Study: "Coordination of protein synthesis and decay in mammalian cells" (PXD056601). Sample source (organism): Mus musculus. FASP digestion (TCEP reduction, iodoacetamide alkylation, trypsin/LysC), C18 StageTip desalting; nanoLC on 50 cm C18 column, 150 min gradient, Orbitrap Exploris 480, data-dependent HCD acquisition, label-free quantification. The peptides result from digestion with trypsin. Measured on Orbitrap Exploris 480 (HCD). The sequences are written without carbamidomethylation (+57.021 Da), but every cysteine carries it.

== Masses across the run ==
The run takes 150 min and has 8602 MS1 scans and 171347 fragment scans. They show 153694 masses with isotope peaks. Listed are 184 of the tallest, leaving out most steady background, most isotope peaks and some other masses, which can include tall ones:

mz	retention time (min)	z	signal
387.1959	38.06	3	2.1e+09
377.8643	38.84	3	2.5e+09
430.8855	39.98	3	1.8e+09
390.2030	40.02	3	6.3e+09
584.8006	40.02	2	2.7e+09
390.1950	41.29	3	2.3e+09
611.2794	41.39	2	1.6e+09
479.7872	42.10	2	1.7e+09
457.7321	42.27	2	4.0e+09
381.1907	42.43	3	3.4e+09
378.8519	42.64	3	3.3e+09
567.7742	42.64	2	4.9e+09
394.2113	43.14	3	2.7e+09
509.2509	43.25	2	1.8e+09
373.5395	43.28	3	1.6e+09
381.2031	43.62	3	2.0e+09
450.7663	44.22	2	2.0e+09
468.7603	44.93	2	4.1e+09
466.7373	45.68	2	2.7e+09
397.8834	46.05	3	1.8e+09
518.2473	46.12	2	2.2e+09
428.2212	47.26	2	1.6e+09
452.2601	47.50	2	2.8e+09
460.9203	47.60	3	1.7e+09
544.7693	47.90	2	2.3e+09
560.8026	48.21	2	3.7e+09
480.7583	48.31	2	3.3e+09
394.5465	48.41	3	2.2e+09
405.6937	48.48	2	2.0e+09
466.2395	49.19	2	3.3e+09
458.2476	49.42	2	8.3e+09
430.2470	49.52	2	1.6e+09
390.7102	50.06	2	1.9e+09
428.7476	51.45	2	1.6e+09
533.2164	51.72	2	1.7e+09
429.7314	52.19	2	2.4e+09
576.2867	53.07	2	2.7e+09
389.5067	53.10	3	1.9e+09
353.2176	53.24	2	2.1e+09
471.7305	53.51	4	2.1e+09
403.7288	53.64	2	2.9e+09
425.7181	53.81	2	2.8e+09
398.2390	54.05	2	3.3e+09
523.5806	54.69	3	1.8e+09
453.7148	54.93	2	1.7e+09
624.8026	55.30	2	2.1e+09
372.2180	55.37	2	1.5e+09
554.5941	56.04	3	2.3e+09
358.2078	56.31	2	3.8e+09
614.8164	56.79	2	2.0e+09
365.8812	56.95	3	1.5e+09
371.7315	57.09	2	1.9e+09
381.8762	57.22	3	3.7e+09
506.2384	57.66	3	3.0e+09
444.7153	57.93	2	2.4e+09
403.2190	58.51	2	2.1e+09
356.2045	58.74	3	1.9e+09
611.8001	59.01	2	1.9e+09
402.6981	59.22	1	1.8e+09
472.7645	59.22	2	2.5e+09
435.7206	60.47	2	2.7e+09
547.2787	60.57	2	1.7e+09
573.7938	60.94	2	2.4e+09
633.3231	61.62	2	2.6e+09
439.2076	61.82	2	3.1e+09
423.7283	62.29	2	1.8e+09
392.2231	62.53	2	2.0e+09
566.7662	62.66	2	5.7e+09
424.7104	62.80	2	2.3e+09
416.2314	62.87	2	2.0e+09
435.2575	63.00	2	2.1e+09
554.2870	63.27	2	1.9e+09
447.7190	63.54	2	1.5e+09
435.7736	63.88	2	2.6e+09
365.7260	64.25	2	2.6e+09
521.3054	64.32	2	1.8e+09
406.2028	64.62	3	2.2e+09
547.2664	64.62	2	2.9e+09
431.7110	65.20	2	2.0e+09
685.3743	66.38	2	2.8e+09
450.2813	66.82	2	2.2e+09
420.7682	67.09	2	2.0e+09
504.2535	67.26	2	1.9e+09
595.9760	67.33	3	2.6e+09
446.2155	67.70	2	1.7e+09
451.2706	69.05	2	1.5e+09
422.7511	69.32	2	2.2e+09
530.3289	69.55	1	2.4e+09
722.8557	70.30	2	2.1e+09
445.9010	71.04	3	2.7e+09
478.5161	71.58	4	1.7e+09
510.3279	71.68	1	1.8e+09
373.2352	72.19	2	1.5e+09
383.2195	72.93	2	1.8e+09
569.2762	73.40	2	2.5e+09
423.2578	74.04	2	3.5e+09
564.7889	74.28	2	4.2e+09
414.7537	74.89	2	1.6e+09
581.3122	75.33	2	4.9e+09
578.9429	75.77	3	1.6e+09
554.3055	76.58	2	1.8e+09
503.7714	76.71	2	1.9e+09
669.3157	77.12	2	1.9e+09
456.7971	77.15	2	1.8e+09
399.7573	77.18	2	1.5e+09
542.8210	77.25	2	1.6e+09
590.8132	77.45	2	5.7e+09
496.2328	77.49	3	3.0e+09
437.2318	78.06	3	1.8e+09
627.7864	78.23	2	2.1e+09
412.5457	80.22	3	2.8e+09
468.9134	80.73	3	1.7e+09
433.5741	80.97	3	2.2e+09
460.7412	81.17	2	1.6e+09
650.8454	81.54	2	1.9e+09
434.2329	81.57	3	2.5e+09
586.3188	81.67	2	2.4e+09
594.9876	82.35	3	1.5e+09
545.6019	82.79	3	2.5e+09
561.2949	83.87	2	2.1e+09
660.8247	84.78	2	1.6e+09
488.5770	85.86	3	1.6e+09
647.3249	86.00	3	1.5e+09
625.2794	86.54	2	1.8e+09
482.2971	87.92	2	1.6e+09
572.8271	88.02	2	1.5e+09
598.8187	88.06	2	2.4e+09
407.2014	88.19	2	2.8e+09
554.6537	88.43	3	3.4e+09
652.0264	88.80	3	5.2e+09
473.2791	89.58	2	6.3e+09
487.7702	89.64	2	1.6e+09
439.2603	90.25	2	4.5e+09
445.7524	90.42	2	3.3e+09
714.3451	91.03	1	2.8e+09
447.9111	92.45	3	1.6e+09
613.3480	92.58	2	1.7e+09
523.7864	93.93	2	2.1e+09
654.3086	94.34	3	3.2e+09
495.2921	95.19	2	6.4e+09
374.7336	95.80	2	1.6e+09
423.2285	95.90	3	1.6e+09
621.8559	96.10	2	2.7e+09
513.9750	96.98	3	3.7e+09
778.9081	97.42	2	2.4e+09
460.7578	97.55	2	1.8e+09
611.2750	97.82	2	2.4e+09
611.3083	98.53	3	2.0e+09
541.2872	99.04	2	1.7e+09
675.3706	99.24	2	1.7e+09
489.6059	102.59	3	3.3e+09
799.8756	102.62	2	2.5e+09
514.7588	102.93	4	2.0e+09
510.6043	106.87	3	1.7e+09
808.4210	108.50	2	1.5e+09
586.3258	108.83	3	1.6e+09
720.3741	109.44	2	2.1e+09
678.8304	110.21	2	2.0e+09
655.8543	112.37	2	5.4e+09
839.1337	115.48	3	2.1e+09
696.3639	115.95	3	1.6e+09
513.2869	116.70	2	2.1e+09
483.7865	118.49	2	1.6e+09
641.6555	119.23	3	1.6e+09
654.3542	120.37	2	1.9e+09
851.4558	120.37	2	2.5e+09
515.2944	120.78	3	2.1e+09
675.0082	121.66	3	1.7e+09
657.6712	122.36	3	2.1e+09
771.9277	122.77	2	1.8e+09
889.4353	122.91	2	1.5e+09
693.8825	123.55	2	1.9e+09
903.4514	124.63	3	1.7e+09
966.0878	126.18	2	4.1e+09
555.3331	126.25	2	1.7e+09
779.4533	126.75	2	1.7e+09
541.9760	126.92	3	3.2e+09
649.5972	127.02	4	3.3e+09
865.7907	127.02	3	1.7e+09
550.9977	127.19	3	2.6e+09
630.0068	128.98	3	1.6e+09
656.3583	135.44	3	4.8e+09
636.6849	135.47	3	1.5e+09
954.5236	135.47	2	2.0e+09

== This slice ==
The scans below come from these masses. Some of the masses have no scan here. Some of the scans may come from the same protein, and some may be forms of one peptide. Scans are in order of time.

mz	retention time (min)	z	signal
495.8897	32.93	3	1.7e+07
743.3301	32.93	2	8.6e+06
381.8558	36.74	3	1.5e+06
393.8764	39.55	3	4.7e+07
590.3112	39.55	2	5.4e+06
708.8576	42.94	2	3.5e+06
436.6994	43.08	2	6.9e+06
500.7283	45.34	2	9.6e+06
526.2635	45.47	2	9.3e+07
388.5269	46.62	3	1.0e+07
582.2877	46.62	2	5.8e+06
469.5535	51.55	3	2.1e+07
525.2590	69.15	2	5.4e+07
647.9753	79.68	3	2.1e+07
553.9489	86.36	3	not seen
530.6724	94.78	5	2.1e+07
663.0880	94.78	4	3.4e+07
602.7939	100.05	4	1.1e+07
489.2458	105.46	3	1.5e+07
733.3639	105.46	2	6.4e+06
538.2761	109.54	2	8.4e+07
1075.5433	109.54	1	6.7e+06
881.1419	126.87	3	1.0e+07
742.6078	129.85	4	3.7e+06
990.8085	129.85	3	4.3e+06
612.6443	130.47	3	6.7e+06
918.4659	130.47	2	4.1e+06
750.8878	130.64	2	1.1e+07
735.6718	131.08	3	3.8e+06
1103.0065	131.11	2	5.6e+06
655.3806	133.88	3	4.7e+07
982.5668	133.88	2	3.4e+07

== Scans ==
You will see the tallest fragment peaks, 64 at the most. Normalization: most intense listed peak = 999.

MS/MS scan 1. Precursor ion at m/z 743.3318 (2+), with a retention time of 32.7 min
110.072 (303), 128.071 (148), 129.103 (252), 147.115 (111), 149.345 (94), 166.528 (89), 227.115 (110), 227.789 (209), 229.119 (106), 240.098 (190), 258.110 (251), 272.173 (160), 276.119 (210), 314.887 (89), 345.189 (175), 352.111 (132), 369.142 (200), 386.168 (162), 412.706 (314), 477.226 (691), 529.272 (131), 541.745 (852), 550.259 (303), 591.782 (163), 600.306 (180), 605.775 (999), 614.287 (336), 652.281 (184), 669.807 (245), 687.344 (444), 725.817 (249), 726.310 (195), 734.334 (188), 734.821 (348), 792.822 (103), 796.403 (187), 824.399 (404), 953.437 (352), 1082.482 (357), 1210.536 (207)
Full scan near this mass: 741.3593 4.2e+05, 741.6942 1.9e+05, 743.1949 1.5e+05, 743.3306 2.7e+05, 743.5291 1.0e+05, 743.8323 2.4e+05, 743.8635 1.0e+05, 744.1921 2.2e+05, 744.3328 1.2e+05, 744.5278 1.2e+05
Peptide call: SRTPSASHEEQQE (0.99)
From: Small glutamine-rich tetratricopeptide repeat-containing protein alpha (Sgta, Q8BJU0)
Fragment ions: Imm-H = 110.072; b2-NH3 = 227.115; y2-H2O = 258.110; y2 = 276.119; b3 = 345.189; y3-H2O = 386.168; b8++ = 412.706; b9++ = 477.226; b5 = 529.272; b10++ = 541.745; b6 = 600.306; b11++ = 605.775; b12++ = 669.807; b7 = 687.344; parent-H2O++ = 734.334; parent-NH3++ = 734.821; a8 = 796.403; b8 = 824.399; b9 = 953.437; b10 = 1082.482; b11 = 1210.536

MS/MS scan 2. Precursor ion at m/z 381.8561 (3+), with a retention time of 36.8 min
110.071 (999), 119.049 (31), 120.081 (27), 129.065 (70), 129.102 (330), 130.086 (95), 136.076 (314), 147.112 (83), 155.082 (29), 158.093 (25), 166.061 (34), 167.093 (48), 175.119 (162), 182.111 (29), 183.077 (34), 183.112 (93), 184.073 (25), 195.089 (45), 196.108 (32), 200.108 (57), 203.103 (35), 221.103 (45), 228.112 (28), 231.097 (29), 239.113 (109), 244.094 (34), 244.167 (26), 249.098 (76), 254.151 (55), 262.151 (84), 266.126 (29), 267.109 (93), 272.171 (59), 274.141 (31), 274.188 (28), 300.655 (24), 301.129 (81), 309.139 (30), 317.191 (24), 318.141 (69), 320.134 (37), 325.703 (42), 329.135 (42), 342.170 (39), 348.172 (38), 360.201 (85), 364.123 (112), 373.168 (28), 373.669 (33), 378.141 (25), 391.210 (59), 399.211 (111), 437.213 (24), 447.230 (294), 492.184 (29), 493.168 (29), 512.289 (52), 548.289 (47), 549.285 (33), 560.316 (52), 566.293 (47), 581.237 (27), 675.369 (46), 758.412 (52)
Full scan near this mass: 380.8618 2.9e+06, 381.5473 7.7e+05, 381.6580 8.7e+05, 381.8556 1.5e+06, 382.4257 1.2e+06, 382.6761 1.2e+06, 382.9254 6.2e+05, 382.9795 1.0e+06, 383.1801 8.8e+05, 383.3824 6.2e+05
Peptide call: THTEYLHSR (0.80) / another sequence or form (0.20)
From: Sushi, von Willebrand factor type A, EGF and pentraxin domain-containing protein 1 (Svep1, A2AVA0), if the peptide is right
Fragment ions: Imm-H = 110.071; Imm-Y = 136.076; y1-NH3 = 158.093; y1 = 175.119; y3++ = 200.108; internal TE-CO = 203.103; b2-H2O = 221.103; internal TE = 231.097; b2 = 239.113; y2 = 262.151; y8+++ = 348.172; y3 = 399.211; y4 = 512.289
Likely co-fragmented peptide: QQKPTLSGQR (3+, m/z 381.55): y3 = 360.201; y4 = 447.230; y5 = 560.316; y7 = 758.412

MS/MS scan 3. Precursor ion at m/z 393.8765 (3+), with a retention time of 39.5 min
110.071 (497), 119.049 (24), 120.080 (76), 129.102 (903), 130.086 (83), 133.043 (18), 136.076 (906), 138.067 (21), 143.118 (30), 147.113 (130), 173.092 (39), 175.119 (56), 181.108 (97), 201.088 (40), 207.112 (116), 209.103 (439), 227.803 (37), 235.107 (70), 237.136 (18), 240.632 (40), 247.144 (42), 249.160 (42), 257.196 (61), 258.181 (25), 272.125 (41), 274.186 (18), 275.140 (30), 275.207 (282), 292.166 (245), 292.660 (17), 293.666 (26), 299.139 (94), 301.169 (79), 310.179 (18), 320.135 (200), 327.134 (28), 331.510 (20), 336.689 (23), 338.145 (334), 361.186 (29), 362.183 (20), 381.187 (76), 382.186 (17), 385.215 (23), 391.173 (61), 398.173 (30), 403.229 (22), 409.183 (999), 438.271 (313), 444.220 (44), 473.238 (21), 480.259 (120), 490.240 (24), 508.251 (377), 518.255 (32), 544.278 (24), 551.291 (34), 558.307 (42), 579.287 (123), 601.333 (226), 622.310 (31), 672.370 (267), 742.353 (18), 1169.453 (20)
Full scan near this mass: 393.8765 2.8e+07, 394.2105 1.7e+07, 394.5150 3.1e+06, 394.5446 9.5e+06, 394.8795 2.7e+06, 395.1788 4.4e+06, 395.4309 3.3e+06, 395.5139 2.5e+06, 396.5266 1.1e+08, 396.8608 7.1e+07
Peptide call: HAEAVAYYKK (0.99)
From: Small glutamine-rich tetratricopeptide repeat-containing protein alpha (Sgta, Q8BJU0)
Fragment ions: Imm-H = 110.071; y1-H2O = 129.102; y1-NH3 = 130.086; Imm-Y = 136.076; y1 = 147.113; internal AE-CO = 173.092; a2 = 181.108; internal AE = 201.088; internal AY-CO = 207.112; b2 = 209.103; internal AY = 235.107; y2-H2O = 257.196; y2-NH3 = 258.181; internal AEA = 272.125; y2 = 275.207; internal YK = 292.166; y4-NH3++ = 292.660; internal YY-CO = 299.139; y4++ = 301.169; b3-H2O = 320.135; internal YY = 327.134; y5++ = 336.689; b3 = 338.145; a4 = 381.187; b4-H2O = 391.173; internal AYY = 398.173; b4 = 409.183; y3 = 438.271; a5 = 480.259; b5-H2O = 490.240; b5 = 508.251; a6 = 551.291; b6 = 579.287; y4 = 601.333; y5 = 672.370; b7 = 742.353

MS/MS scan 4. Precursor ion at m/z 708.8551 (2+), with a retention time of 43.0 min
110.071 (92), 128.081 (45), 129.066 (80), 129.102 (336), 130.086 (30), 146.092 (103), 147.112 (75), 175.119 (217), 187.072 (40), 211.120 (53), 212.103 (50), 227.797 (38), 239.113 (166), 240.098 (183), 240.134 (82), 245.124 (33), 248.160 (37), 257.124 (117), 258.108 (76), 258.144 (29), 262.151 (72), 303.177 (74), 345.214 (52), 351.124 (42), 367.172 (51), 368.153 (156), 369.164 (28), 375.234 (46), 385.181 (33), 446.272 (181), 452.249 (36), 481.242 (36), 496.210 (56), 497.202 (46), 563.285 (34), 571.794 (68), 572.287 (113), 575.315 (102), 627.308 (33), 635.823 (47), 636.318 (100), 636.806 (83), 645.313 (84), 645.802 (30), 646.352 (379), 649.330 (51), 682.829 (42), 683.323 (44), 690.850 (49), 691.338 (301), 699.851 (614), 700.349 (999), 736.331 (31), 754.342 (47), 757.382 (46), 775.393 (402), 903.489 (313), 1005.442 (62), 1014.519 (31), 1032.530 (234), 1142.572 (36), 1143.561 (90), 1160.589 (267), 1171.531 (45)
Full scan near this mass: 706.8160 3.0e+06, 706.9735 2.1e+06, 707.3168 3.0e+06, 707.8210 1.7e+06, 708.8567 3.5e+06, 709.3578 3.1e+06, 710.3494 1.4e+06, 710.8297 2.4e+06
Peptide call: QQQEKEAEALSR (0.99)
From: Partner of Y14 and mago (Pym1, Q8CHP5)
Fragment ions: y1 = 175.119; b2-H2O = 239.113; b2-NH3 = 240.098; internal EK-H2O = 240.134; y2-NH3 = 245.124; b2 = 257.124; internal QE = 258.108; internal EK = 258.144; y2 = 262.151; b3-H2O = 367.172; b3-NH3 = 368.153; y3 = 375.234; b3 = 385.181; y4 = 446.272; y8++ = 452.249; b4-H2O = 496.210; b4-NH3 = 497.202; y10-H2O++ = 571.794; y10-NH3++ = 572.287; y5 = 575.315; y11-H2O++ = 635.823; y11-NH3++ = 636.318; y6 = 646.352; parent-H2O++ = 699.851; parent-NH3++ = 700.349; b6-NH3 = 754.342; y7-H2O = 757.382; y7 = 775.393; y8 = 903.489; y9-H2O = 1014.519; y9 = 1032.530; y10-H2O = 1142.572; y10-NH3 = 1143.561; y10 = 1160.589

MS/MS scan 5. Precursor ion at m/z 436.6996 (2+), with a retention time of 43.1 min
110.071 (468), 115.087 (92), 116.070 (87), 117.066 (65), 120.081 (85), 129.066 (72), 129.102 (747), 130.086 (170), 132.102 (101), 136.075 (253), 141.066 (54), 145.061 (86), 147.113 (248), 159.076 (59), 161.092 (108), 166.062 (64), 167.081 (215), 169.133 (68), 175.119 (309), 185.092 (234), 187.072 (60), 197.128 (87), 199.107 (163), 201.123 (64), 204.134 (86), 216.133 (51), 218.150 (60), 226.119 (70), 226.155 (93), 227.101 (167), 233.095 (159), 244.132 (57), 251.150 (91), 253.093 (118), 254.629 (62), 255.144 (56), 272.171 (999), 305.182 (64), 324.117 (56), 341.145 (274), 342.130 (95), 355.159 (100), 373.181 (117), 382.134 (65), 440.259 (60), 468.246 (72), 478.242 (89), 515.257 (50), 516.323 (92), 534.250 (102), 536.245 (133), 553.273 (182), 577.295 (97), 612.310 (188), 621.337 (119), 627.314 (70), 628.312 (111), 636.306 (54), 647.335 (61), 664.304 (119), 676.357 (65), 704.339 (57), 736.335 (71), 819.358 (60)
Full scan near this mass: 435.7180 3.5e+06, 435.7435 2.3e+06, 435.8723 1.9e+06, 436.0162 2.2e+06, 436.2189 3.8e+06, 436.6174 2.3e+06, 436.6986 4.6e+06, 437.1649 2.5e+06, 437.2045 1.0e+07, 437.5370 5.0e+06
Peptide call: EMPQDPR (0.95)
From: Small glutamine-rich tetratricopeptide repeat-containing protein alpha (Sgta, Q8BJU0)
Fragment ions: y1 = 175.119; a2 = 233.095; y2-NH3 = 255.144; y2 = 272.171; internal PQD = 341.145; y4 = 515.257; y5 = 612.310
Likely co-fragmented peptide: SREYQLNDSAK (3+, m/z 437.55): y1 = 147.113; y2 = 218.150; y3 = 305.182; b3 = 373.181; y5 = 534.250; b4 = 536.245; y6 = 647.335; b5 = 664.304

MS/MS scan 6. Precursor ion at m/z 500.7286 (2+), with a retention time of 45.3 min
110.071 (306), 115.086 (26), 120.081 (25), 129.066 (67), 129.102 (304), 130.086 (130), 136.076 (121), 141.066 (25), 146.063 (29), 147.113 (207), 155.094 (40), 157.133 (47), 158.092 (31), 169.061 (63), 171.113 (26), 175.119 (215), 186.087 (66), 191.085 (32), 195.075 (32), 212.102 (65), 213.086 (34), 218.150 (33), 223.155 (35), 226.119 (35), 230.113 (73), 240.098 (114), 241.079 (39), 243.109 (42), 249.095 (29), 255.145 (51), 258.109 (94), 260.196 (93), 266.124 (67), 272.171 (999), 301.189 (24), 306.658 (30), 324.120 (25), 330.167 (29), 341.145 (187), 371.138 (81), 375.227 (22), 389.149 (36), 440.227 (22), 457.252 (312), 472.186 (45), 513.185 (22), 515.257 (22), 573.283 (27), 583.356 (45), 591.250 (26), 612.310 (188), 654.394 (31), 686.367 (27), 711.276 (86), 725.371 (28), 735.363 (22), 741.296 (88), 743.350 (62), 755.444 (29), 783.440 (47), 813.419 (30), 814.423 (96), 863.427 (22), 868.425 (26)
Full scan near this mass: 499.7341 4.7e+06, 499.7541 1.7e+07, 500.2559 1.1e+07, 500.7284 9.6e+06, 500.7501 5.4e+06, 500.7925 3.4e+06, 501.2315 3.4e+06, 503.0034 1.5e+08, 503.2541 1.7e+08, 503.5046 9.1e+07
Relative to scan 5, the neutral mass is about 128.06 Da heavier. The peaks in common include that scan's y1, y2, y4 and y5.
Peptide call: QEMPQDPR (0.99)
From: Small glutamine-rich tetratricopeptide repeat-containing protein alpha (Sgta, Q8BJU0)
Fragment ions: y1-NH3 = 158.092; y1 = 175.119; a2 = 230.113; b2-H2O = 240.098; b2-NH3 = 241.079; y2-NH3 = 255.145; b2 = 258.109; y2 = 272.171; y5++ = 306.658; internal PQD = 341.145; b3-H2O = 371.138; b3 = 389.149; internal MPQD = 472.186; y4 = 515.257; y5 = 612.310; b6-H2O = 711.276; y6 = 743.350

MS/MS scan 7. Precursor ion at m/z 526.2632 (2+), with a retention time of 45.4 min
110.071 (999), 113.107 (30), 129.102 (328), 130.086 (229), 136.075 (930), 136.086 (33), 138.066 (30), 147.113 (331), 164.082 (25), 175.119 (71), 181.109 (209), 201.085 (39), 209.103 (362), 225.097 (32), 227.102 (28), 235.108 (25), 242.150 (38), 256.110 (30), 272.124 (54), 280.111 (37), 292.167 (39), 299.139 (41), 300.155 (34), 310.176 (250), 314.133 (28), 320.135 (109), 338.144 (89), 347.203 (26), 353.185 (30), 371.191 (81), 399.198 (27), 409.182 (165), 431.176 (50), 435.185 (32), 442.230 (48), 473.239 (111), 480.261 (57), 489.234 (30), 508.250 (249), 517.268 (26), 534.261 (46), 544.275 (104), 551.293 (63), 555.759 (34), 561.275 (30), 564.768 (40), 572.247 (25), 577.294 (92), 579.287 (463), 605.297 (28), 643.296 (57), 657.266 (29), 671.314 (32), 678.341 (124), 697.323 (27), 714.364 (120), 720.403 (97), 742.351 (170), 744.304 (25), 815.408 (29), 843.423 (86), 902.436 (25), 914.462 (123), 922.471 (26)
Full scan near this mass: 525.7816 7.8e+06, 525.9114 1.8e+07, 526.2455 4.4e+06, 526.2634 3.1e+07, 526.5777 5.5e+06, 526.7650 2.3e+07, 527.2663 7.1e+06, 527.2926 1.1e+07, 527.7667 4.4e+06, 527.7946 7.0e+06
Against scan 3, this peptide measures about 128.10 Da lighter. The peaks in common include scan 3's b2, b3, b4, b5, b6, b7 and y1. Moved by the same mass: scan 3's y3 to 310.176 (y2 here), y4 to 473.239 (y3 here), y5 to 544.275 (y4 here).
Peptide call: HAEAVAYYK (0.99)
From: Small glutamine-rich tetratricopeptide repeat-containing protein alpha (Sgta, Q8BJU0)
Fragment ions: Imm-H = 110.071; y1-H2O = 129.102; y1-NH3 = 130.086; Imm-Y = 136.075; y1 = 147.113; a2 = 181.109; internal AE = 201.085; b2 = 209.103; internal AY = 235.108; internal AVA = 242.150; internal AEA = 272.124; y2-H2O = 292.167; internal EAV = 300.155; y2 = 310.176; b3-H2O = 320.135; b3 = 338.144; internal AEAV = 371.191; b4 = 409.182; y3 = 473.239; b5 = 508.250; y4 = 544.275; a6 = 551.293; b6-H2O = 561.275; b6 = 579.287; b7 = 742.351; y7 = 843.423; y8 = 914.462

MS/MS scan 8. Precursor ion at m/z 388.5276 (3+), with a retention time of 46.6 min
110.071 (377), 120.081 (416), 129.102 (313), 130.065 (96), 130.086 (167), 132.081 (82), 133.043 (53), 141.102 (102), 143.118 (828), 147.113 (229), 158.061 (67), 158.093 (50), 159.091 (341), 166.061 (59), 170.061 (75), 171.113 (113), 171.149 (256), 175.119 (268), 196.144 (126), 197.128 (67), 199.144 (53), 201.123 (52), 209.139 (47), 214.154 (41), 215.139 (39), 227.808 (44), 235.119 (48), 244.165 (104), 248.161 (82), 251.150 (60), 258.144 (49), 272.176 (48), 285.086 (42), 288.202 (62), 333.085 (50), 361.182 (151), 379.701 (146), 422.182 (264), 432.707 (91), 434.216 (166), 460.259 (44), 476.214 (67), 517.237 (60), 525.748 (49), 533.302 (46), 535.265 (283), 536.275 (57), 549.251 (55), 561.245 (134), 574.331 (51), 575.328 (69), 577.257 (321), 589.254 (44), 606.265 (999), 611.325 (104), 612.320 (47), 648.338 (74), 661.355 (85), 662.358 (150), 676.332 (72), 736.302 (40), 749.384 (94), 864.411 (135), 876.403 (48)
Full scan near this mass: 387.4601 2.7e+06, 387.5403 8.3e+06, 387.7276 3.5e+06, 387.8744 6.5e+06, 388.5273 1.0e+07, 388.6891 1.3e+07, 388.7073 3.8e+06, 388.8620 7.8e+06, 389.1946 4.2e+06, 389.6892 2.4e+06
Peptide call: IWDTDRETK (0.99)
From: Regulatory-associated protein of mTOR (Rptor, Q8K4Q0)
Fragment ions: y1-H2O = 129.102; y1-NH3 = 130.086; y1 = 147.113; Imm-W = 159.091; y2 = 248.161; a2 = 272.176; y7++ = 432.707; y8-NH3++ = 517.237; y8++ = 525.748; y4 = 533.302; y5 = 648.338; y6 = 749.384; y7 = 864.411

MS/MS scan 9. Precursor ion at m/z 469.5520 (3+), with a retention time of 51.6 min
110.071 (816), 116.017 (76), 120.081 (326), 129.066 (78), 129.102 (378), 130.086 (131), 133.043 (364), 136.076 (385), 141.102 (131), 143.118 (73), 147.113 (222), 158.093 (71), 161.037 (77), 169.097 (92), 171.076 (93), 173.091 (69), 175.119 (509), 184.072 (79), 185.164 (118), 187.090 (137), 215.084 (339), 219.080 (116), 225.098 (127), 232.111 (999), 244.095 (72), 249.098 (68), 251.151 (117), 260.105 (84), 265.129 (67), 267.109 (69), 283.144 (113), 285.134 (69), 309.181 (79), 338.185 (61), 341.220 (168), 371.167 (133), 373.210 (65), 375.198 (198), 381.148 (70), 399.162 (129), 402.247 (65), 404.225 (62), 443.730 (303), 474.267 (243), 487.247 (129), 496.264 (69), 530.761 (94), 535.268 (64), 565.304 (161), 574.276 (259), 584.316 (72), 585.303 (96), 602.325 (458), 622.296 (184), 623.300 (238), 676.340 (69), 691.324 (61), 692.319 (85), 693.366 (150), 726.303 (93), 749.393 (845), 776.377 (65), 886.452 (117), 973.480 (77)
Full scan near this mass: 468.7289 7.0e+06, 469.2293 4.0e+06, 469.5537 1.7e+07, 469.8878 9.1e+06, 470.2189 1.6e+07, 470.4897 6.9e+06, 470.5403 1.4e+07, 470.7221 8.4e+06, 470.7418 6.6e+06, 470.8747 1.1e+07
Peptide call: CVSSSHFQVAER (0.99)
From: Serine/threonine-protein phosphatase 2A 56 kDa regulatory subunit alpha isoform (Ppp2r5a, Q6PD03)
Fragment ions: Imm-H = 110.071; Imm-F = 120.081; a1 = 133.043; y1-NH3 = 158.093; y1 = 175.119; internal SH = 225.098; a2 = 232.111; b2 = 260.105; internal HF = 285.134; y3 = 375.198; internal SSSH = 399.162; y7++ = 443.730; y4 = 474.267; y8++ = 487.247; y9++ = 530.761; y10++ = 574.276; y5-H2O = 584.316; y5-NH3 = 585.303; y5 = 602.325; y6 = 749.393; y7 = 886.452; y8 = 973.480

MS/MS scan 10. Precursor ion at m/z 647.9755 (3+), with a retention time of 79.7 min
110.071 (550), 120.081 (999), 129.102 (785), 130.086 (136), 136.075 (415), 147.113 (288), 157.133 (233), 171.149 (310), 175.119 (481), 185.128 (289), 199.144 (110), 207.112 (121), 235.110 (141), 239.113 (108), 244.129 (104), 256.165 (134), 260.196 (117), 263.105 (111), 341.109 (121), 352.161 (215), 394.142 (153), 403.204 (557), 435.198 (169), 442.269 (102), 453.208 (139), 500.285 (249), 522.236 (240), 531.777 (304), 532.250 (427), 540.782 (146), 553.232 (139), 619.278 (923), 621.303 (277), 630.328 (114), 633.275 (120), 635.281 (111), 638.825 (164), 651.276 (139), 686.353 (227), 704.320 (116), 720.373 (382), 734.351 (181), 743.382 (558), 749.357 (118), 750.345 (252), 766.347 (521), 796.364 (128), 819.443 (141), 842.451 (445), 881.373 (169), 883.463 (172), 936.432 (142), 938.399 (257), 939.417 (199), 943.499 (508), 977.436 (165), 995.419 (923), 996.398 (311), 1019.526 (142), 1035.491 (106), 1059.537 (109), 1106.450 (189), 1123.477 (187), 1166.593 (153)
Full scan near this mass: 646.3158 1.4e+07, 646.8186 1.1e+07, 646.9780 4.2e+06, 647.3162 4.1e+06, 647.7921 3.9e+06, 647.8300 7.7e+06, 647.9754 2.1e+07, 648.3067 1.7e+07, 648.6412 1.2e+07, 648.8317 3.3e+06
Peptide call: VVKDFMVQGGDFSEGNGR (0.99)
From: Peptidyl-prolyl cis-trans isomerase G (Ppig, A2AR02)
Fragment ions: Imm-F = 120.081; a2 = 171.149; y1 = 175.119; b2 = 199.144; internal KD = 244.129; internal DFM = 394.142; y4 = 403.204; b4 = 442.269; internal KDFM = 522.236; y5 = 532.250; y11-H2O++ = 553.232; y6 = 619.278; b6 = 720.373; y7 = 766.347; b7 = 819.443; y8 = 881.373; y9 = 938.399; y10 = 995.419; y11-NH3 = 1106.450; y11 = 1123.477

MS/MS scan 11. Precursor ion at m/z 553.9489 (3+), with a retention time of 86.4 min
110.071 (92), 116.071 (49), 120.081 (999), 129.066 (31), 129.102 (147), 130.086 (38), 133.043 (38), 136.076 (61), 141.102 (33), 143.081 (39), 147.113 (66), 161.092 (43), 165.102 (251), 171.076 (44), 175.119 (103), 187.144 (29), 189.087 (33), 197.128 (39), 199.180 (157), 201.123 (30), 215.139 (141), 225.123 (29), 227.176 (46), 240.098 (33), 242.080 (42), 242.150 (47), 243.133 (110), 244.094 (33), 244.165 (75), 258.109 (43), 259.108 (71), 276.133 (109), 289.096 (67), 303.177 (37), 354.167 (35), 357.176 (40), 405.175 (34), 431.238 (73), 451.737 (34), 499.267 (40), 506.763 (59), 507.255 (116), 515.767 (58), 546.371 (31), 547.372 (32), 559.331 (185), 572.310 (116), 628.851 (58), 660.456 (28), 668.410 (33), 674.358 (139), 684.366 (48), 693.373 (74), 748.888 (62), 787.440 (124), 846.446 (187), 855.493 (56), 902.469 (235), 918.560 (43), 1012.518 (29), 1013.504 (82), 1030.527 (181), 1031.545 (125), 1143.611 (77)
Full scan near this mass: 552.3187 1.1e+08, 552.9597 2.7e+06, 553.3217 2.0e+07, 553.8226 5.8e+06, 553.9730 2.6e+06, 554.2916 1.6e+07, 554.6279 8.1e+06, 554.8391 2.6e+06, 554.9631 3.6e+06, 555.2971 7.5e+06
Peptide call: GDKSELNEIKENQR (0.90)
From: Peptidyl-prolyl cis-trans isomerase G (Ppig, A2AR02)
Fragment ions: y1 = 175.119; y2 = 303.177; y8-H2O++ = 506.763; y8-NH3++ = 507.255; y8++ = 515.767; y9++ = 572.310; y5 = 674.358; y6 = 787.440; y8-H2O = 1012.518; y8-NH3 = 1013.504; y8 = 1030.527; y9 = 1143.611

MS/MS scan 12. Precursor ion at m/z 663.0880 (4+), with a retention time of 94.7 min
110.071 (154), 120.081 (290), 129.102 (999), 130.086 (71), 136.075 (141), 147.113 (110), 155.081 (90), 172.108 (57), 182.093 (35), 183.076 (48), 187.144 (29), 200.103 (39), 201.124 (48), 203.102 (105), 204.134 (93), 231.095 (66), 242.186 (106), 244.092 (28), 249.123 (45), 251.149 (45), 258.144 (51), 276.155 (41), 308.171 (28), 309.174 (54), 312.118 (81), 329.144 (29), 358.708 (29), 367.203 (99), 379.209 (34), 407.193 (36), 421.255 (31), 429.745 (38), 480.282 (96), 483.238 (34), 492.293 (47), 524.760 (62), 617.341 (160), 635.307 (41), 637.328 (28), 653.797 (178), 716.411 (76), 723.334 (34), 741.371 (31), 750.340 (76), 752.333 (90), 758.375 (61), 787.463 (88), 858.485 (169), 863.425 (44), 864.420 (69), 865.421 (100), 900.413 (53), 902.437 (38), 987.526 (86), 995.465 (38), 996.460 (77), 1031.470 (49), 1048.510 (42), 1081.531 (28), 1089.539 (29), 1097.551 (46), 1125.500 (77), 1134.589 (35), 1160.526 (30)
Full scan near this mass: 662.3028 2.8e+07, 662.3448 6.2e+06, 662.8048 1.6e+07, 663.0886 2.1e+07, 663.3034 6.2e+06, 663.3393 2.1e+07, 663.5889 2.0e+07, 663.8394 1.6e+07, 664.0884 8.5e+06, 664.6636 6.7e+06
Peptide call: LKTEGNEQMKLENFEAAVHLYGK (0.99)
From: Small glutamine-rich tetratricopeptide repeat-containing protein alpha (Sgta, Q8BJU0)
Fragment ions: Imm-H = 110.071; Imm-F = 120.081; y1-H2O = 129.102; y1-NH3 = 130.086; Imm-Y = 136.075; y1 = 147.113; y2 = 204.134; b2 = 242.186; internal AVH = 308.171; y5++ = 309.174; y6++ = 358.708; y3 = 367.203; internal AAVH = 379.209; internal AVHL = 421.255; y8++ = 429.745; y4 = 480.282; y5 = 617.341; y6 = 716.411; b13++ = 758.375; y8 = 858.485; y9 = 987.526; b9 = 1031.470; y19++ = 1089.539; y10 = 1134.589

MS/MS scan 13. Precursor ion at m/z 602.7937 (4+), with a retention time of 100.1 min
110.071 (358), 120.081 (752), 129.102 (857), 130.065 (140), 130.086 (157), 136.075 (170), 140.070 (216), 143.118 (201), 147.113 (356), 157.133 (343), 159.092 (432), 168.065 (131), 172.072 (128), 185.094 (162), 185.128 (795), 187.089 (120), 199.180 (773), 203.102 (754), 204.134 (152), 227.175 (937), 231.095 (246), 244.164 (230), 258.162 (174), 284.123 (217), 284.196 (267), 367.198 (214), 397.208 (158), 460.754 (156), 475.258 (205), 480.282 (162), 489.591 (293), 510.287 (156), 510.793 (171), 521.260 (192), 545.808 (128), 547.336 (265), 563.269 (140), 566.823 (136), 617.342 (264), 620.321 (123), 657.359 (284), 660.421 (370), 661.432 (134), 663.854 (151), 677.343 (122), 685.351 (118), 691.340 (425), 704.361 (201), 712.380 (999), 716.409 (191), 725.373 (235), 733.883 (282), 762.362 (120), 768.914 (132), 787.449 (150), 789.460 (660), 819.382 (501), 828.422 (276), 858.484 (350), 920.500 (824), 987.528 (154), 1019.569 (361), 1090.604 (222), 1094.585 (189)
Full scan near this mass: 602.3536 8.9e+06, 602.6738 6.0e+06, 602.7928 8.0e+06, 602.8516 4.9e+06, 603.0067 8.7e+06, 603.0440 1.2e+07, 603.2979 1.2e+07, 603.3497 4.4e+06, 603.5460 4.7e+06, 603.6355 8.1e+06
Against scan 12, this peptide measures about 241.18 Da lighter. The peaks in common include that scan's y1, y2, y3, y4, y5, y6, y8 and y9.
Peptide call: TEGNEQMKLENFEAAVHLYGK (0.99)
From: Small glutamine-rich tetratricopeptide repeat-containing protein alpha (Sgta, Q8BJU0)
Fragment ions: Imm-H = 110.071; Imm-F = 120.081; y1-H2O = 129.102; y1-NH3 = 130.086; Imm-Y = 136.075; y1 = 147.113; a2 = 203.102; y2 = 204.134; b2 = 231.095; y3 = 367.198; y4 = 480.282; y5 = 617.342; y6 = 716.409; y7 = 787.449; y8 = 858.484; y9 = 987.528
Likely co-fragmented peptide: IAVMELFRPK (2+, m/z 602.35): b2 = 185.128; y2 = 244.164; b3 = 284.196; y4 = 547.336; y5 = 660.421; y6 = 789.460; y7 = 920.500; y8 = 1019.569; y9 = 1090.604

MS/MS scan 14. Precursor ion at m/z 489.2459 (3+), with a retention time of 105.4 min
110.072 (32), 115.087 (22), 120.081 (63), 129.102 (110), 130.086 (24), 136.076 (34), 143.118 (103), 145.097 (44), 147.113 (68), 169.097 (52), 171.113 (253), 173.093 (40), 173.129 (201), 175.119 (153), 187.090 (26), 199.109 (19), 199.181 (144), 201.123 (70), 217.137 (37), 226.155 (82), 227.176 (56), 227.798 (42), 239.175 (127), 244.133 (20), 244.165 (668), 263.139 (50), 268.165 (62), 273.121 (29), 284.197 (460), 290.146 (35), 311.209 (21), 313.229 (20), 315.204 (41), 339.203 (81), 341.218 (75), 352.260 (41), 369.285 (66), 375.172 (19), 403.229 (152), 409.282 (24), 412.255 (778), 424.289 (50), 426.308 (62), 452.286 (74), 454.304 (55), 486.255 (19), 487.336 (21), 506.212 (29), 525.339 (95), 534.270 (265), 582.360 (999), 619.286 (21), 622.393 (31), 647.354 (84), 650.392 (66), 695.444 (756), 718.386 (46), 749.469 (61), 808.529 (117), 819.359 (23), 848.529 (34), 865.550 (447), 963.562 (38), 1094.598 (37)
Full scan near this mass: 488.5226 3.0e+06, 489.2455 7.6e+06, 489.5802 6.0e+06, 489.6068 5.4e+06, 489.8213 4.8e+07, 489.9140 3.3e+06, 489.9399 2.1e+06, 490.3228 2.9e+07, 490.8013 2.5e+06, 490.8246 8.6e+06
Peptide call: MMKDLEALMLDR (0.90)
From: Phosphoglucomutase-1 (Pgm1, Q9D0F9)
Fragment ions: y1 = 175.119; b3-H2O++ = 187.090; y2-NH3 = 273.121; y2 = 290.146; y3 = 403.229; b4 = 506.212; y4 = 534.270; y5 = 647.354; y6 = 718.386
Likely co-fragmented peptide: LGLLGLPAPK (2+, m/z 489.82): y1 = 147.113; b2 = 171.113; y2 = 244.165; b3 = 284.197; y3 = 315.204; y4 = 412.255; b5 = 454.304; y5 = 525.339; y6 = 582.360; y7 = 695.444; y8 = 808.529; y9 = 865.550

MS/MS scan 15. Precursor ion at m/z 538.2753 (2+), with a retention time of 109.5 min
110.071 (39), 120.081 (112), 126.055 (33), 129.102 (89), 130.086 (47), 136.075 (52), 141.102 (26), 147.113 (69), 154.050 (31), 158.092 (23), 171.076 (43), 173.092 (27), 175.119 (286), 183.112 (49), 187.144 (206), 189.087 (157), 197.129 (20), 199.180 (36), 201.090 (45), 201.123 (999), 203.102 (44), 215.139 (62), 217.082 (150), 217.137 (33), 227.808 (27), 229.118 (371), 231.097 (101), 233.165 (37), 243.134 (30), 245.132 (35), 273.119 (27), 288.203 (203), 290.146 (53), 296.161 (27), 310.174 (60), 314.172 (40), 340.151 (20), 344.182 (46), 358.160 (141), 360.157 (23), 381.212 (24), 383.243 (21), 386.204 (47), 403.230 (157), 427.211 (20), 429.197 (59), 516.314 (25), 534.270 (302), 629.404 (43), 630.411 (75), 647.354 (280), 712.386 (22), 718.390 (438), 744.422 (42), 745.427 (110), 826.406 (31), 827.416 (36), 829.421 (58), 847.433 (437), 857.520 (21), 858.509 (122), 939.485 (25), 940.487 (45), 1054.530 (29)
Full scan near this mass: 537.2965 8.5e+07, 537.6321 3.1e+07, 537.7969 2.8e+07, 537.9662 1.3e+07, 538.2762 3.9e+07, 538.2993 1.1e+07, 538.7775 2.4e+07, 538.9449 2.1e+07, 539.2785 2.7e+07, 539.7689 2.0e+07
Against scan 14, the neutral mass is about 390.18 Da lighter. Shared peaks include scan 14's y1, y2, y3, y4, y5 and y6.
Peptide call: DLEALMLDR (0.99)
From: Phosphoglucomutase-1 (Pgm1, Q9D0F9)
Fragment ions: y1-NH3 = 158.092; y1 = 175.119; a2 = 201.123; internal LE-CO = 215.139; internal LM-CO = 217.137; b2 = 229.118; internal LE = 243.134; internal LM = 245.132; y2-NH3 = 273.119; y2 = 290.146; internal LEA-H2O = 296.161; internal LEA = 314.172; b3-H2O = 340.151; b3 = 358.160; internal MLD = 360.157; y3-NH3 = 386.204; y3 = 403.230; b4 = 429.197; y4 = 534.270; y5 = 647.354; y6 = 718.390; y7-H2O = 829.421; y7 = 847.433

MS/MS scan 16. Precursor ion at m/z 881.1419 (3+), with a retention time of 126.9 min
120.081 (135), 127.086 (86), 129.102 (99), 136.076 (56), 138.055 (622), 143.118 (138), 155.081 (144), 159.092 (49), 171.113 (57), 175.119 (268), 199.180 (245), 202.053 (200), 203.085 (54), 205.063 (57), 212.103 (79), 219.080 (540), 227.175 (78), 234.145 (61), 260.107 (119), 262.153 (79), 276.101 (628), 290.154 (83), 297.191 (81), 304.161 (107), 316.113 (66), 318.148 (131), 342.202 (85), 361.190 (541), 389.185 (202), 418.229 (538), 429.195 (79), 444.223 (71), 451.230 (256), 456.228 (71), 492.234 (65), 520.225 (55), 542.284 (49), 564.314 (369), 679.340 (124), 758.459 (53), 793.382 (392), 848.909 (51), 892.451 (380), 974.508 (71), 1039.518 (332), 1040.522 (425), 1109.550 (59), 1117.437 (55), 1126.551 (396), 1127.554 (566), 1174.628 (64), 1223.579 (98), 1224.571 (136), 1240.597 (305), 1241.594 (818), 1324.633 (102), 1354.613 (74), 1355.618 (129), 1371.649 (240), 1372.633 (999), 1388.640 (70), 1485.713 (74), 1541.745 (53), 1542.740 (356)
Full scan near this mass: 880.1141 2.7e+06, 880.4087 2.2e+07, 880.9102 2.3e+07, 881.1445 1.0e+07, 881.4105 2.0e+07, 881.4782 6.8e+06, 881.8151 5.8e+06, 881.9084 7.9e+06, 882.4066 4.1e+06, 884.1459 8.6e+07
Peptide call: ILDAELEAELEKLSLSEGGLIPSSK (0.80) / another sequence or form (0.20)
From: Charged multivesicular body protein 7 (Chmp7, Q8R1T1), if the peptide is right
Fragment ions: y1-H2O = 129.102; a2 = 199.180; b2 = 227.175; y2 = 234.145; b3 = 342.202; y4 = 418.229; b5 = 542.284; y10 = 974.508; y12 = 1174.628

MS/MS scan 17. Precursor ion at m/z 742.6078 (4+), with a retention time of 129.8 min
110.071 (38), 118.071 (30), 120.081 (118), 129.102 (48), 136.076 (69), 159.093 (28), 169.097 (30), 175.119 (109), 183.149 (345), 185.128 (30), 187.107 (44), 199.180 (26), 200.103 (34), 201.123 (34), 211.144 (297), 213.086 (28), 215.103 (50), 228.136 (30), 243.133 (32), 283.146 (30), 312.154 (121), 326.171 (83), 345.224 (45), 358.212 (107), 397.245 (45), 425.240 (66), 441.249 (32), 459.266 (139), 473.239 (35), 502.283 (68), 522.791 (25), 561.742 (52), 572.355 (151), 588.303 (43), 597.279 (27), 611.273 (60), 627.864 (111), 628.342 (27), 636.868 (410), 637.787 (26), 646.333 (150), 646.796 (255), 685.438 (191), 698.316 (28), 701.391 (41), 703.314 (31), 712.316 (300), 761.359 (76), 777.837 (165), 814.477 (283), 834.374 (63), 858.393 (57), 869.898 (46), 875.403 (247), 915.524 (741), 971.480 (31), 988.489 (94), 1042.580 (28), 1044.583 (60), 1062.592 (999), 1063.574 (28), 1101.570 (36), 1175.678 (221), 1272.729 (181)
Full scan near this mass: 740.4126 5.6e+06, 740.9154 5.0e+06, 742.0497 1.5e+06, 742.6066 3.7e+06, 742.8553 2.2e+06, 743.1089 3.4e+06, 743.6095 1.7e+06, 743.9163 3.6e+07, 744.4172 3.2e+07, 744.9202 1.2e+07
Peptide call: TDHSTTIDHNVAMMLAQLINDGSPMVR (0.99)
From: Regulatory-associated protein of mTOR (Rptor, Q8K4Q0)
Fragment ions: Imm-H = 110.071; y1 = 175.119; y4-NH3++ = 243.133; y4 = 502.283; b10++ = 561.742; b11++ = 611.273; b12-H2O++ = 637.787; y6 = 646.333; b12++ = 646.796; b13-H2O++ = 703.314; b13++ = 712.316; y7 = 761.359; b14++ = 777.837; b15++ = 834.374; b16++ = 869.898; y8 = 875.403; y9 = 988.489; y10 = 1101.570

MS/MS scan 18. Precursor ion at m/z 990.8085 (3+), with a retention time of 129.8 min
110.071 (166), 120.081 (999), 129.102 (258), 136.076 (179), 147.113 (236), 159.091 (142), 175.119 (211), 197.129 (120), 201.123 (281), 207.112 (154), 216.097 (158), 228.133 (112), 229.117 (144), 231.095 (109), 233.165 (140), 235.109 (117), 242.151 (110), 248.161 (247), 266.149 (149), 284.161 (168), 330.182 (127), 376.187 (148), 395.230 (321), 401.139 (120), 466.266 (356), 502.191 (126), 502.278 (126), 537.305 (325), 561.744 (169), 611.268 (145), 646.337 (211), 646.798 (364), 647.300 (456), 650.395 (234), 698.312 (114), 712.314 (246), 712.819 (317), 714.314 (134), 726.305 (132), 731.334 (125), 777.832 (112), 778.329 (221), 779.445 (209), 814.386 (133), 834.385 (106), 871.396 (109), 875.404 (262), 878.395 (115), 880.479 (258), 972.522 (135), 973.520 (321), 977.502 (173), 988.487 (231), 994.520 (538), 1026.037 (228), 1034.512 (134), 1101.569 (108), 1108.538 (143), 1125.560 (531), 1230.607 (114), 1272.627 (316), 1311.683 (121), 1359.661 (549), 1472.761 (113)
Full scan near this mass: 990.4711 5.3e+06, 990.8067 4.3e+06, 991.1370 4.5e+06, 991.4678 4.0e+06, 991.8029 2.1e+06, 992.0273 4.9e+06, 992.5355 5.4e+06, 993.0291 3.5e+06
Peptide call: TDHSTTIDHNVAMMLAQLINDGSPMVR with an M+3 precursor (0.60) / TDHSTTIDHNVAMMLAQ(+0.98)LINDGSPMVR with an M+2 precursor (0.40)
The 1 Da shift has two readings: isotope or deamidation.
From: Regulatory-associated protein of mTOR (Rptor, Q8K4Q0)
Fragment ions for the leading candidate: Imm-H = 110.071; y1 = 175.119; y4 = 502.278; b10++ = 561.744; b11++ = 611.268; y6 = 646.337; b12++ = 646.798; b12++ 13C = 647.300; b13++ = 712.314; b13++ 13C = 712.819; b14++ = 777.832; b14++ 13C = 778.329; b15++ = 834.385; y8 = 875.404; y9 = 988.487; y10 = 1101.569

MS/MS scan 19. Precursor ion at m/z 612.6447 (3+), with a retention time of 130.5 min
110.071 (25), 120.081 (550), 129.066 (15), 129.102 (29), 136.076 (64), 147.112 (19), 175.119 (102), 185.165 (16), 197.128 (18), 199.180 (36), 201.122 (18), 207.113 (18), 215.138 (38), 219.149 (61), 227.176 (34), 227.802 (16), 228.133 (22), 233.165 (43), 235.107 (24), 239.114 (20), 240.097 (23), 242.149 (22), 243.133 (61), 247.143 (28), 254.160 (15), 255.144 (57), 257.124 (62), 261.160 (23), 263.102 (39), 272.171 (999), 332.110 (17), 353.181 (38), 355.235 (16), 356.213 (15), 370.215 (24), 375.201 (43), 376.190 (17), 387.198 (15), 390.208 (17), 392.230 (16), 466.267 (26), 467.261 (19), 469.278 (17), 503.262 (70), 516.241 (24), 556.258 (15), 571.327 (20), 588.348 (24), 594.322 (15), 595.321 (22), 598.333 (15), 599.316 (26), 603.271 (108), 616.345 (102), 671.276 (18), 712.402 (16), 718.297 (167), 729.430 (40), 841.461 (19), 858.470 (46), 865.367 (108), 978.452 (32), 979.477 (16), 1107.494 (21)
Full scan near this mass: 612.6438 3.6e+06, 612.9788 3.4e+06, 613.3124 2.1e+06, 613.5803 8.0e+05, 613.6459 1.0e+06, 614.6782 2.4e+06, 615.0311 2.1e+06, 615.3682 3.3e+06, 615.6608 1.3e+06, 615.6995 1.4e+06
Peptide call: FVQQLLELFDSEDPR (0.99)
From: Serine/threonine-protein phosphatase 2A 56 kDa regulatory subunit alpha isoform (Ppp2r5a, Q6PD03)
Fragment ions: Imm-F = 120.081; y1 = 175.119; internal LL-CO = 199.180; internal LE-CO = 215.138; a2 = 219.149; internal LL = 227.176; internal VQ = 228.133; internal LF-CO = 233.165; internal FD-CO = 235.107; internal QL = 242.149; internal LE = 243.133; b2 = 247.143; y2-H2O = 254.160; y2-NH3 = 255.144; internal QQ = 257.124; internal LF = 261.160; internal FD = 263.102; y2 = 272.171; internal DSE = 332.110; internal QLL = 355.235; b3 = 375.201; y3 = 387.198; internal VQQL = 469.278; b4 = 503.262; y4 = 516.241; a5 = 588.348; b5-H2O = 598.333; b5-NH3 = 599.316; y5 = 603.271; b5 = 616.345; b6-NH3 = 712.402; y6 = 718.297; b6 = 729.430; b7 = 858.470; y7 = 865.367; y8 = 978.452; y9 = 1107.494

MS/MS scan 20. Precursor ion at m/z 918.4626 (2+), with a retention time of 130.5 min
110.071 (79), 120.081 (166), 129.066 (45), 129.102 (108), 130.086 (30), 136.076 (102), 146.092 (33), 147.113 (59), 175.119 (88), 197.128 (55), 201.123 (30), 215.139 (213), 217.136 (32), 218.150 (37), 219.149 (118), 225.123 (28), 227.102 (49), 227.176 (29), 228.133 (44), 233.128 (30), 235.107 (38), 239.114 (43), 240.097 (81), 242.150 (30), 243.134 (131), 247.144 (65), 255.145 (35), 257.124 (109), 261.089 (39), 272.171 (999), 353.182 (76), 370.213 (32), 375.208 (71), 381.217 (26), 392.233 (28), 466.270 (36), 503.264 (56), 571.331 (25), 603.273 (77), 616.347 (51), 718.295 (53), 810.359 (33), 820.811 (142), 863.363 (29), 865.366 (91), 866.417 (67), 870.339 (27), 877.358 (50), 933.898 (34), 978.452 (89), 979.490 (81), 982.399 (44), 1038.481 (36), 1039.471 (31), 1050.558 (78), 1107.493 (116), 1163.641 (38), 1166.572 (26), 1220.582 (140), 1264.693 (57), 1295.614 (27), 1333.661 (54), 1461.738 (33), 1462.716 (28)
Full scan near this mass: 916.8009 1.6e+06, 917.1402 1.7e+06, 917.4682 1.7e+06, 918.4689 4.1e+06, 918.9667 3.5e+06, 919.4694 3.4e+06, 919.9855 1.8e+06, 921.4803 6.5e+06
The same neutral mass as scan 19, at another charge and at about the same time. The peaks in common include that scan's b5, y1, y2, y5, y6, y7, y8 and y9.
Peptide call: FVQQLLELFDSEDPR (0.99)
From: Serine/threonine-protein phosphatase 2A 56 kDa regulatory subunit alpha isoform (Ppp2r5a, Q6PD03)
Fragment ions: Imm-F = 120.081; y1 = 175.119; internal LE-CO = 215.139; a2 = 219.149; internal LE-H2O = 225.123; internal LL = 227.176; internal VQ = 228.133; internal QL = 242.150; internal LE = 243.134; b2 = 247.144; y2-NH3 = 255.145; internal QQ = 257.124; y2 = 272.171; b3 = 375.208; b4 = 503.264; y5 = 603.273; b5 = 616.347; y6 = 718.295; y7 = 865.366; y8 = 978.452; y9 = 1107.493; y10 = 1220.582; y11 = 1333.661; y12 = 1461.738

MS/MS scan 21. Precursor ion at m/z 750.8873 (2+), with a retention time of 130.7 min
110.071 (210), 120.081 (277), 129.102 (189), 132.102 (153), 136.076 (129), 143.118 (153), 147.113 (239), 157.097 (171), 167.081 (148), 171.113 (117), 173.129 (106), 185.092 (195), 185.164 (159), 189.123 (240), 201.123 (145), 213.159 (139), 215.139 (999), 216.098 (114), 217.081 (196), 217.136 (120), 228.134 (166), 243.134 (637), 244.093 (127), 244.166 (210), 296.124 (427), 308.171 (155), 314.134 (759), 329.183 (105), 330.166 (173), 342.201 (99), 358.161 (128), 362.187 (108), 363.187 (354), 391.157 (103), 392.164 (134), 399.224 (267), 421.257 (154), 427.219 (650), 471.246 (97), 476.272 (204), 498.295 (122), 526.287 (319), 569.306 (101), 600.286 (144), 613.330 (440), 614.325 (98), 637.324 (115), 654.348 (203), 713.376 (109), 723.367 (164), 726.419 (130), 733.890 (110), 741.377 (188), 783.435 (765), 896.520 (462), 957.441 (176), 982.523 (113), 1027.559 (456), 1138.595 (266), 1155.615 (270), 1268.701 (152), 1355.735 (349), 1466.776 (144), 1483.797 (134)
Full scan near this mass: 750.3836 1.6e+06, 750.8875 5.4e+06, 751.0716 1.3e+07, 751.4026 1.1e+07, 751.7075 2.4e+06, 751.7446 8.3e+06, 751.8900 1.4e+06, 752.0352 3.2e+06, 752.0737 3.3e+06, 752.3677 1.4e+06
Peptide call: VLEEELEDLELGL (0.90)
From: Partner of Y14 and mago (Pym1, Q8CHP5)
Fragment ions: y1 = 132.102; y2-H2O = 171.113; a2 = 185.164; y2 = 189.123; b2 = 213.159; b3 = 342.201; b4 = 471.246; b5 = 600.286; b6 = 713.376; b8 = 957.441
Likely co-fragmented peptide: IEPSEIVQSLQMLGLHISEK (3+, m/z 751.07): y1 = 147.113; b2 = 243.134; y3 = 363.187; b4 = 427.219; y4 = 476.272; y5 = 613.330; y7 = 783.435; y8 = 896.520; y9 = 1027.559; y10 = 1155.615; y11 = 1268.701; y12 = 1355.735; y13 = 1483.797

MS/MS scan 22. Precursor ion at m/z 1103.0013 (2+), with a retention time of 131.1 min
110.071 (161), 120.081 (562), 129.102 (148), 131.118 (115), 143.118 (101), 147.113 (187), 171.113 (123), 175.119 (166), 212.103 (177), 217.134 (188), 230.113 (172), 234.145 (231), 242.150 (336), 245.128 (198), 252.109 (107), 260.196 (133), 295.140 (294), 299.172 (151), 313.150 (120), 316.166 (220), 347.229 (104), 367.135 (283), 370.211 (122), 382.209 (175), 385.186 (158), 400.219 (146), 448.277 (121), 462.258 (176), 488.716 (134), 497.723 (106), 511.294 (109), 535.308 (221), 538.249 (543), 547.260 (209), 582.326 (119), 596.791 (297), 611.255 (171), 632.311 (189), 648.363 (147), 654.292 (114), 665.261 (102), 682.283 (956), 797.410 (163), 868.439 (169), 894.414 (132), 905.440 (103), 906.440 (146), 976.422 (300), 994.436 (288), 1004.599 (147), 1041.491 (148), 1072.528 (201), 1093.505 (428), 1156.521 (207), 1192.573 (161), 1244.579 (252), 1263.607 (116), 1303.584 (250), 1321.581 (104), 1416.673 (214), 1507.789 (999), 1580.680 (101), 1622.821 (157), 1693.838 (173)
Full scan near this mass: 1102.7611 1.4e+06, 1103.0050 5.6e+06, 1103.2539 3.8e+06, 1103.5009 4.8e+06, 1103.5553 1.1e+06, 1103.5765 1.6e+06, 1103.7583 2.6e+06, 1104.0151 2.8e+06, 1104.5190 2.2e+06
Peptide call: LQQCCVLFDFMDSVSDLK (0.99)
From: Serine/threonine-protein phosphatase 2A 56 kDa regulatory subunit alpha isoform (Ppp2r5a, Q6PD03)
Fragment ions: Imm-F = 120.081; y1-H2O = 129.102; y1 = 147.113; b2 = 242.150; y2 = 260.196; b3 = 370.211; y4 = 462.258; y6 = 648.363; y8 = 894.414; y9 = 1041.491; y10 = 1156.521; y11 = 1303.584; y12 = 1416.673
Likely co-fragmented peptide: GIQTLADPGSFDSNAFALLLR (2+, m/z 1103.58): b2 = 171.113; y1 = 175.119; b3 = 299.172; b4 = 400.219; y14 = 1507.789; y15 = 1622.821

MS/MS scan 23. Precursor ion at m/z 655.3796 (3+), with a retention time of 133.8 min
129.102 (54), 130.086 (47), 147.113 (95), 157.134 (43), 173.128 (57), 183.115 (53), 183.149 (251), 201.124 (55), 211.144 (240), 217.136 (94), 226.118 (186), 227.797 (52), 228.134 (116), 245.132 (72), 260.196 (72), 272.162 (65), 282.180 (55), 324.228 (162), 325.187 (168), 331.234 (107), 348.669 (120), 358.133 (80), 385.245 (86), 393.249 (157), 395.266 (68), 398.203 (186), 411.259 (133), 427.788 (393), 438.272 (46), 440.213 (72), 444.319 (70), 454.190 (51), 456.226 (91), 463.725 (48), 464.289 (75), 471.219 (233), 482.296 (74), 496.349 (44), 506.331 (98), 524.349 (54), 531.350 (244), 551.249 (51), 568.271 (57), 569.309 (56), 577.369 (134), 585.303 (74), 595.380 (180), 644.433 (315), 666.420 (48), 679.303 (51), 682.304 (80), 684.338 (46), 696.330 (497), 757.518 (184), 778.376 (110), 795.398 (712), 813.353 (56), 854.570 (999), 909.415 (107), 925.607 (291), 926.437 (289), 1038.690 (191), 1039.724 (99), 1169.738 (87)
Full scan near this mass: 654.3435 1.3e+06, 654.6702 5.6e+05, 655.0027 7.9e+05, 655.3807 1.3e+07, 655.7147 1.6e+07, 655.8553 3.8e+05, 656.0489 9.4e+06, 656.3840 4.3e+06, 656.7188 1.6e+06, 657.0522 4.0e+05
Peptide call: INQDPQVMLAPLISIALK (0.99)
From: Phosphoglucomutase-1 (Pgm1, Q9D0F9)
Fragment ions: y1-H2O = 129.102; y1-NH3 = 130.086; y1 = 147.113; internal IS-CO = 173.128; internal IS-H2O = 183.115; internal PL-CO = 183.149; internal IS = 201.124; internal PL = 211.144; internal ML-CO = 217.136; internal PQ = 226.118; b2 = 228.134; internal ML = 245.132; y2 = 260.196; internal SIA = 272.162; internal LAP = 282.180; internal PLI = 324.228; internal PQV = 325.187; y3 = 331.234; internal NQD = 358.133; internal ISIA = 385.245; internal LAPL = 395.266; internal PLIS = 411.259; y8++ = 427.788; internal DPQV = 440.213; y4 = 444.319; b4-NH3 = 454.190; internal PQVM = 456.226; b4 = 471.219; y5 = 531.350; b5-NH3 = 551.249; b5 = 568.271; internal PQVML = 569.309; internal PLISIA = 595.380; y6 = 644.433; b6-NH3 = 679.303; b6 = 696.330; y7 = 757.518; b7-NH3 = 778.376; b7 = 795.398; y8 = 854.570; b8-NH3 = 909.415; y9 = 925.607; b8 = 926.437; y10 = 1038.690; y11 = 1169.738

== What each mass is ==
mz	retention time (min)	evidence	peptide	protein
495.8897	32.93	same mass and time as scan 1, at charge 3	SRTPSASHEEQQE	Sgta
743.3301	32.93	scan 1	SRTPSASHEEQQE	Sgta
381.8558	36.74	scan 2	THTEYLHSR (uncertain)	Svep1, if the peptide is right
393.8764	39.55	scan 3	HAEAVAYYKK	Sgta
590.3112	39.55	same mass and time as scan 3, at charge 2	HAEAVAYYKK	Sgta
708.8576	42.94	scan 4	QQQEKEAEALSR	Pym1
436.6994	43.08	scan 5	EMPQDPR	Sgta
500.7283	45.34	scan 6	QEMPQDPR	Sgta
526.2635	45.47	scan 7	HAEAVAYYK	Sgta
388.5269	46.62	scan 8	IWDTDRETK	Rptor
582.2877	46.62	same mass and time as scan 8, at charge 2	IWDTDRETK	Rptor
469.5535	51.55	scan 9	CVSSSHFQVAER	Ppp2r5a
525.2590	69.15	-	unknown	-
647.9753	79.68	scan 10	VVKDFMVQGGDFSEGNGR	Ppig
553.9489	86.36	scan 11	GDKSELNEIKENQR	Ppig
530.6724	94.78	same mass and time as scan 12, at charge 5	LKTEGNEQMKLENFEAAVHLYGK	Sgta
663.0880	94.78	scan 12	LKTEGNEQMKLENFEAAVHLYGK	Sgta
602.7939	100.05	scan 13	TEGNEQMKLENFEAAVHLYGK	Sgta
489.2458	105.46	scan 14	MMKDLEALMLDR	Pgm1
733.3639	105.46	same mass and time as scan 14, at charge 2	MMKDLEALMLDR	Pgm1
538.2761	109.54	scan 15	DLEALMLDR	Pgm1
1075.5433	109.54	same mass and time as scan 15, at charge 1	DLEALMLDR	Pgm1
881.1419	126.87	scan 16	ILDAELEAELEKLSLSEGGLIPSSK (uncertain)	Chmp7, if the peptide is right
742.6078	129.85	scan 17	TDHSTTIDHNVAMMLAQLINDGSPMVR	Rptor
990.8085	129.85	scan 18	TDHSTTIDHNVAMMLAQLINDGSPMVR with an M+3 precursor (uncertain)	Rptor
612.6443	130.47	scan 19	FVQQLLELFDSEDPR	Ppp2r5a
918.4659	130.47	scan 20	FVQQLLELFDSEDPR	Ppp2r5a
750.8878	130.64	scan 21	VLEEELEDLELGL	Pym1
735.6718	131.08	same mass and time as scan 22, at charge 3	LQQCCVLFDFMDSVSDLK	Ppp2r5a
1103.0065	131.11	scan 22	LQQCCVLFDFMDSVSDLK	Ppp2r5a
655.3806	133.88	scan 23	INQDPQVMLAPLISIALK	Pgm1
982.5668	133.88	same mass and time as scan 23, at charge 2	INQDPQVMLAPLISIALK	Pgm1

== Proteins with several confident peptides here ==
- Scans 1, 3, 5, 6, 7, 12 and 13: 7 peptides of Small glutamine-rich tetratricopeptide repeat-containing protein alpha (Sgta, Q8BJU0). These scans cover residues 70-77, 95-117, 176-185 and 303-315 of its 315 residues.
- Scans 4 and 21: 2 peptides of Partner of Y14 and mago (Pym1, Q8CHP5). These scans cover residues 99-110 and 191-203 of its 203 residues.
- Scans 8, 17 and 18: 2 peptides of Regulatory-associated protein of mTOR (Rptor, Q8K4Q0). These scans cover residues 634-660 and 1149-1157 of its 1335 residues.
- Scans 9, 19, 20 and 22: 3 peptides of Serine/threonine-protein phosphatase 2A 56 kDa regulatory subunit alpha isoform (Ppp2r5a, Q6PD03). These scans cover residues 75-92, 188-202 and 359-370 of its 486 residues.
- Scans 10 and 11: 2 peptides of Peptidyl-prolyl cis-trans isomerase G (Ppig, A2AR02). These scans cover residues 68-85 and 381-394 of its 752 residues.
- Scans 14, 15 and 23: 3 peptides of Phosphoglucomutase-1 (Pgm1, Q9D0F9). These scans cover residues 441-452 and 528-545 of its 562 residues.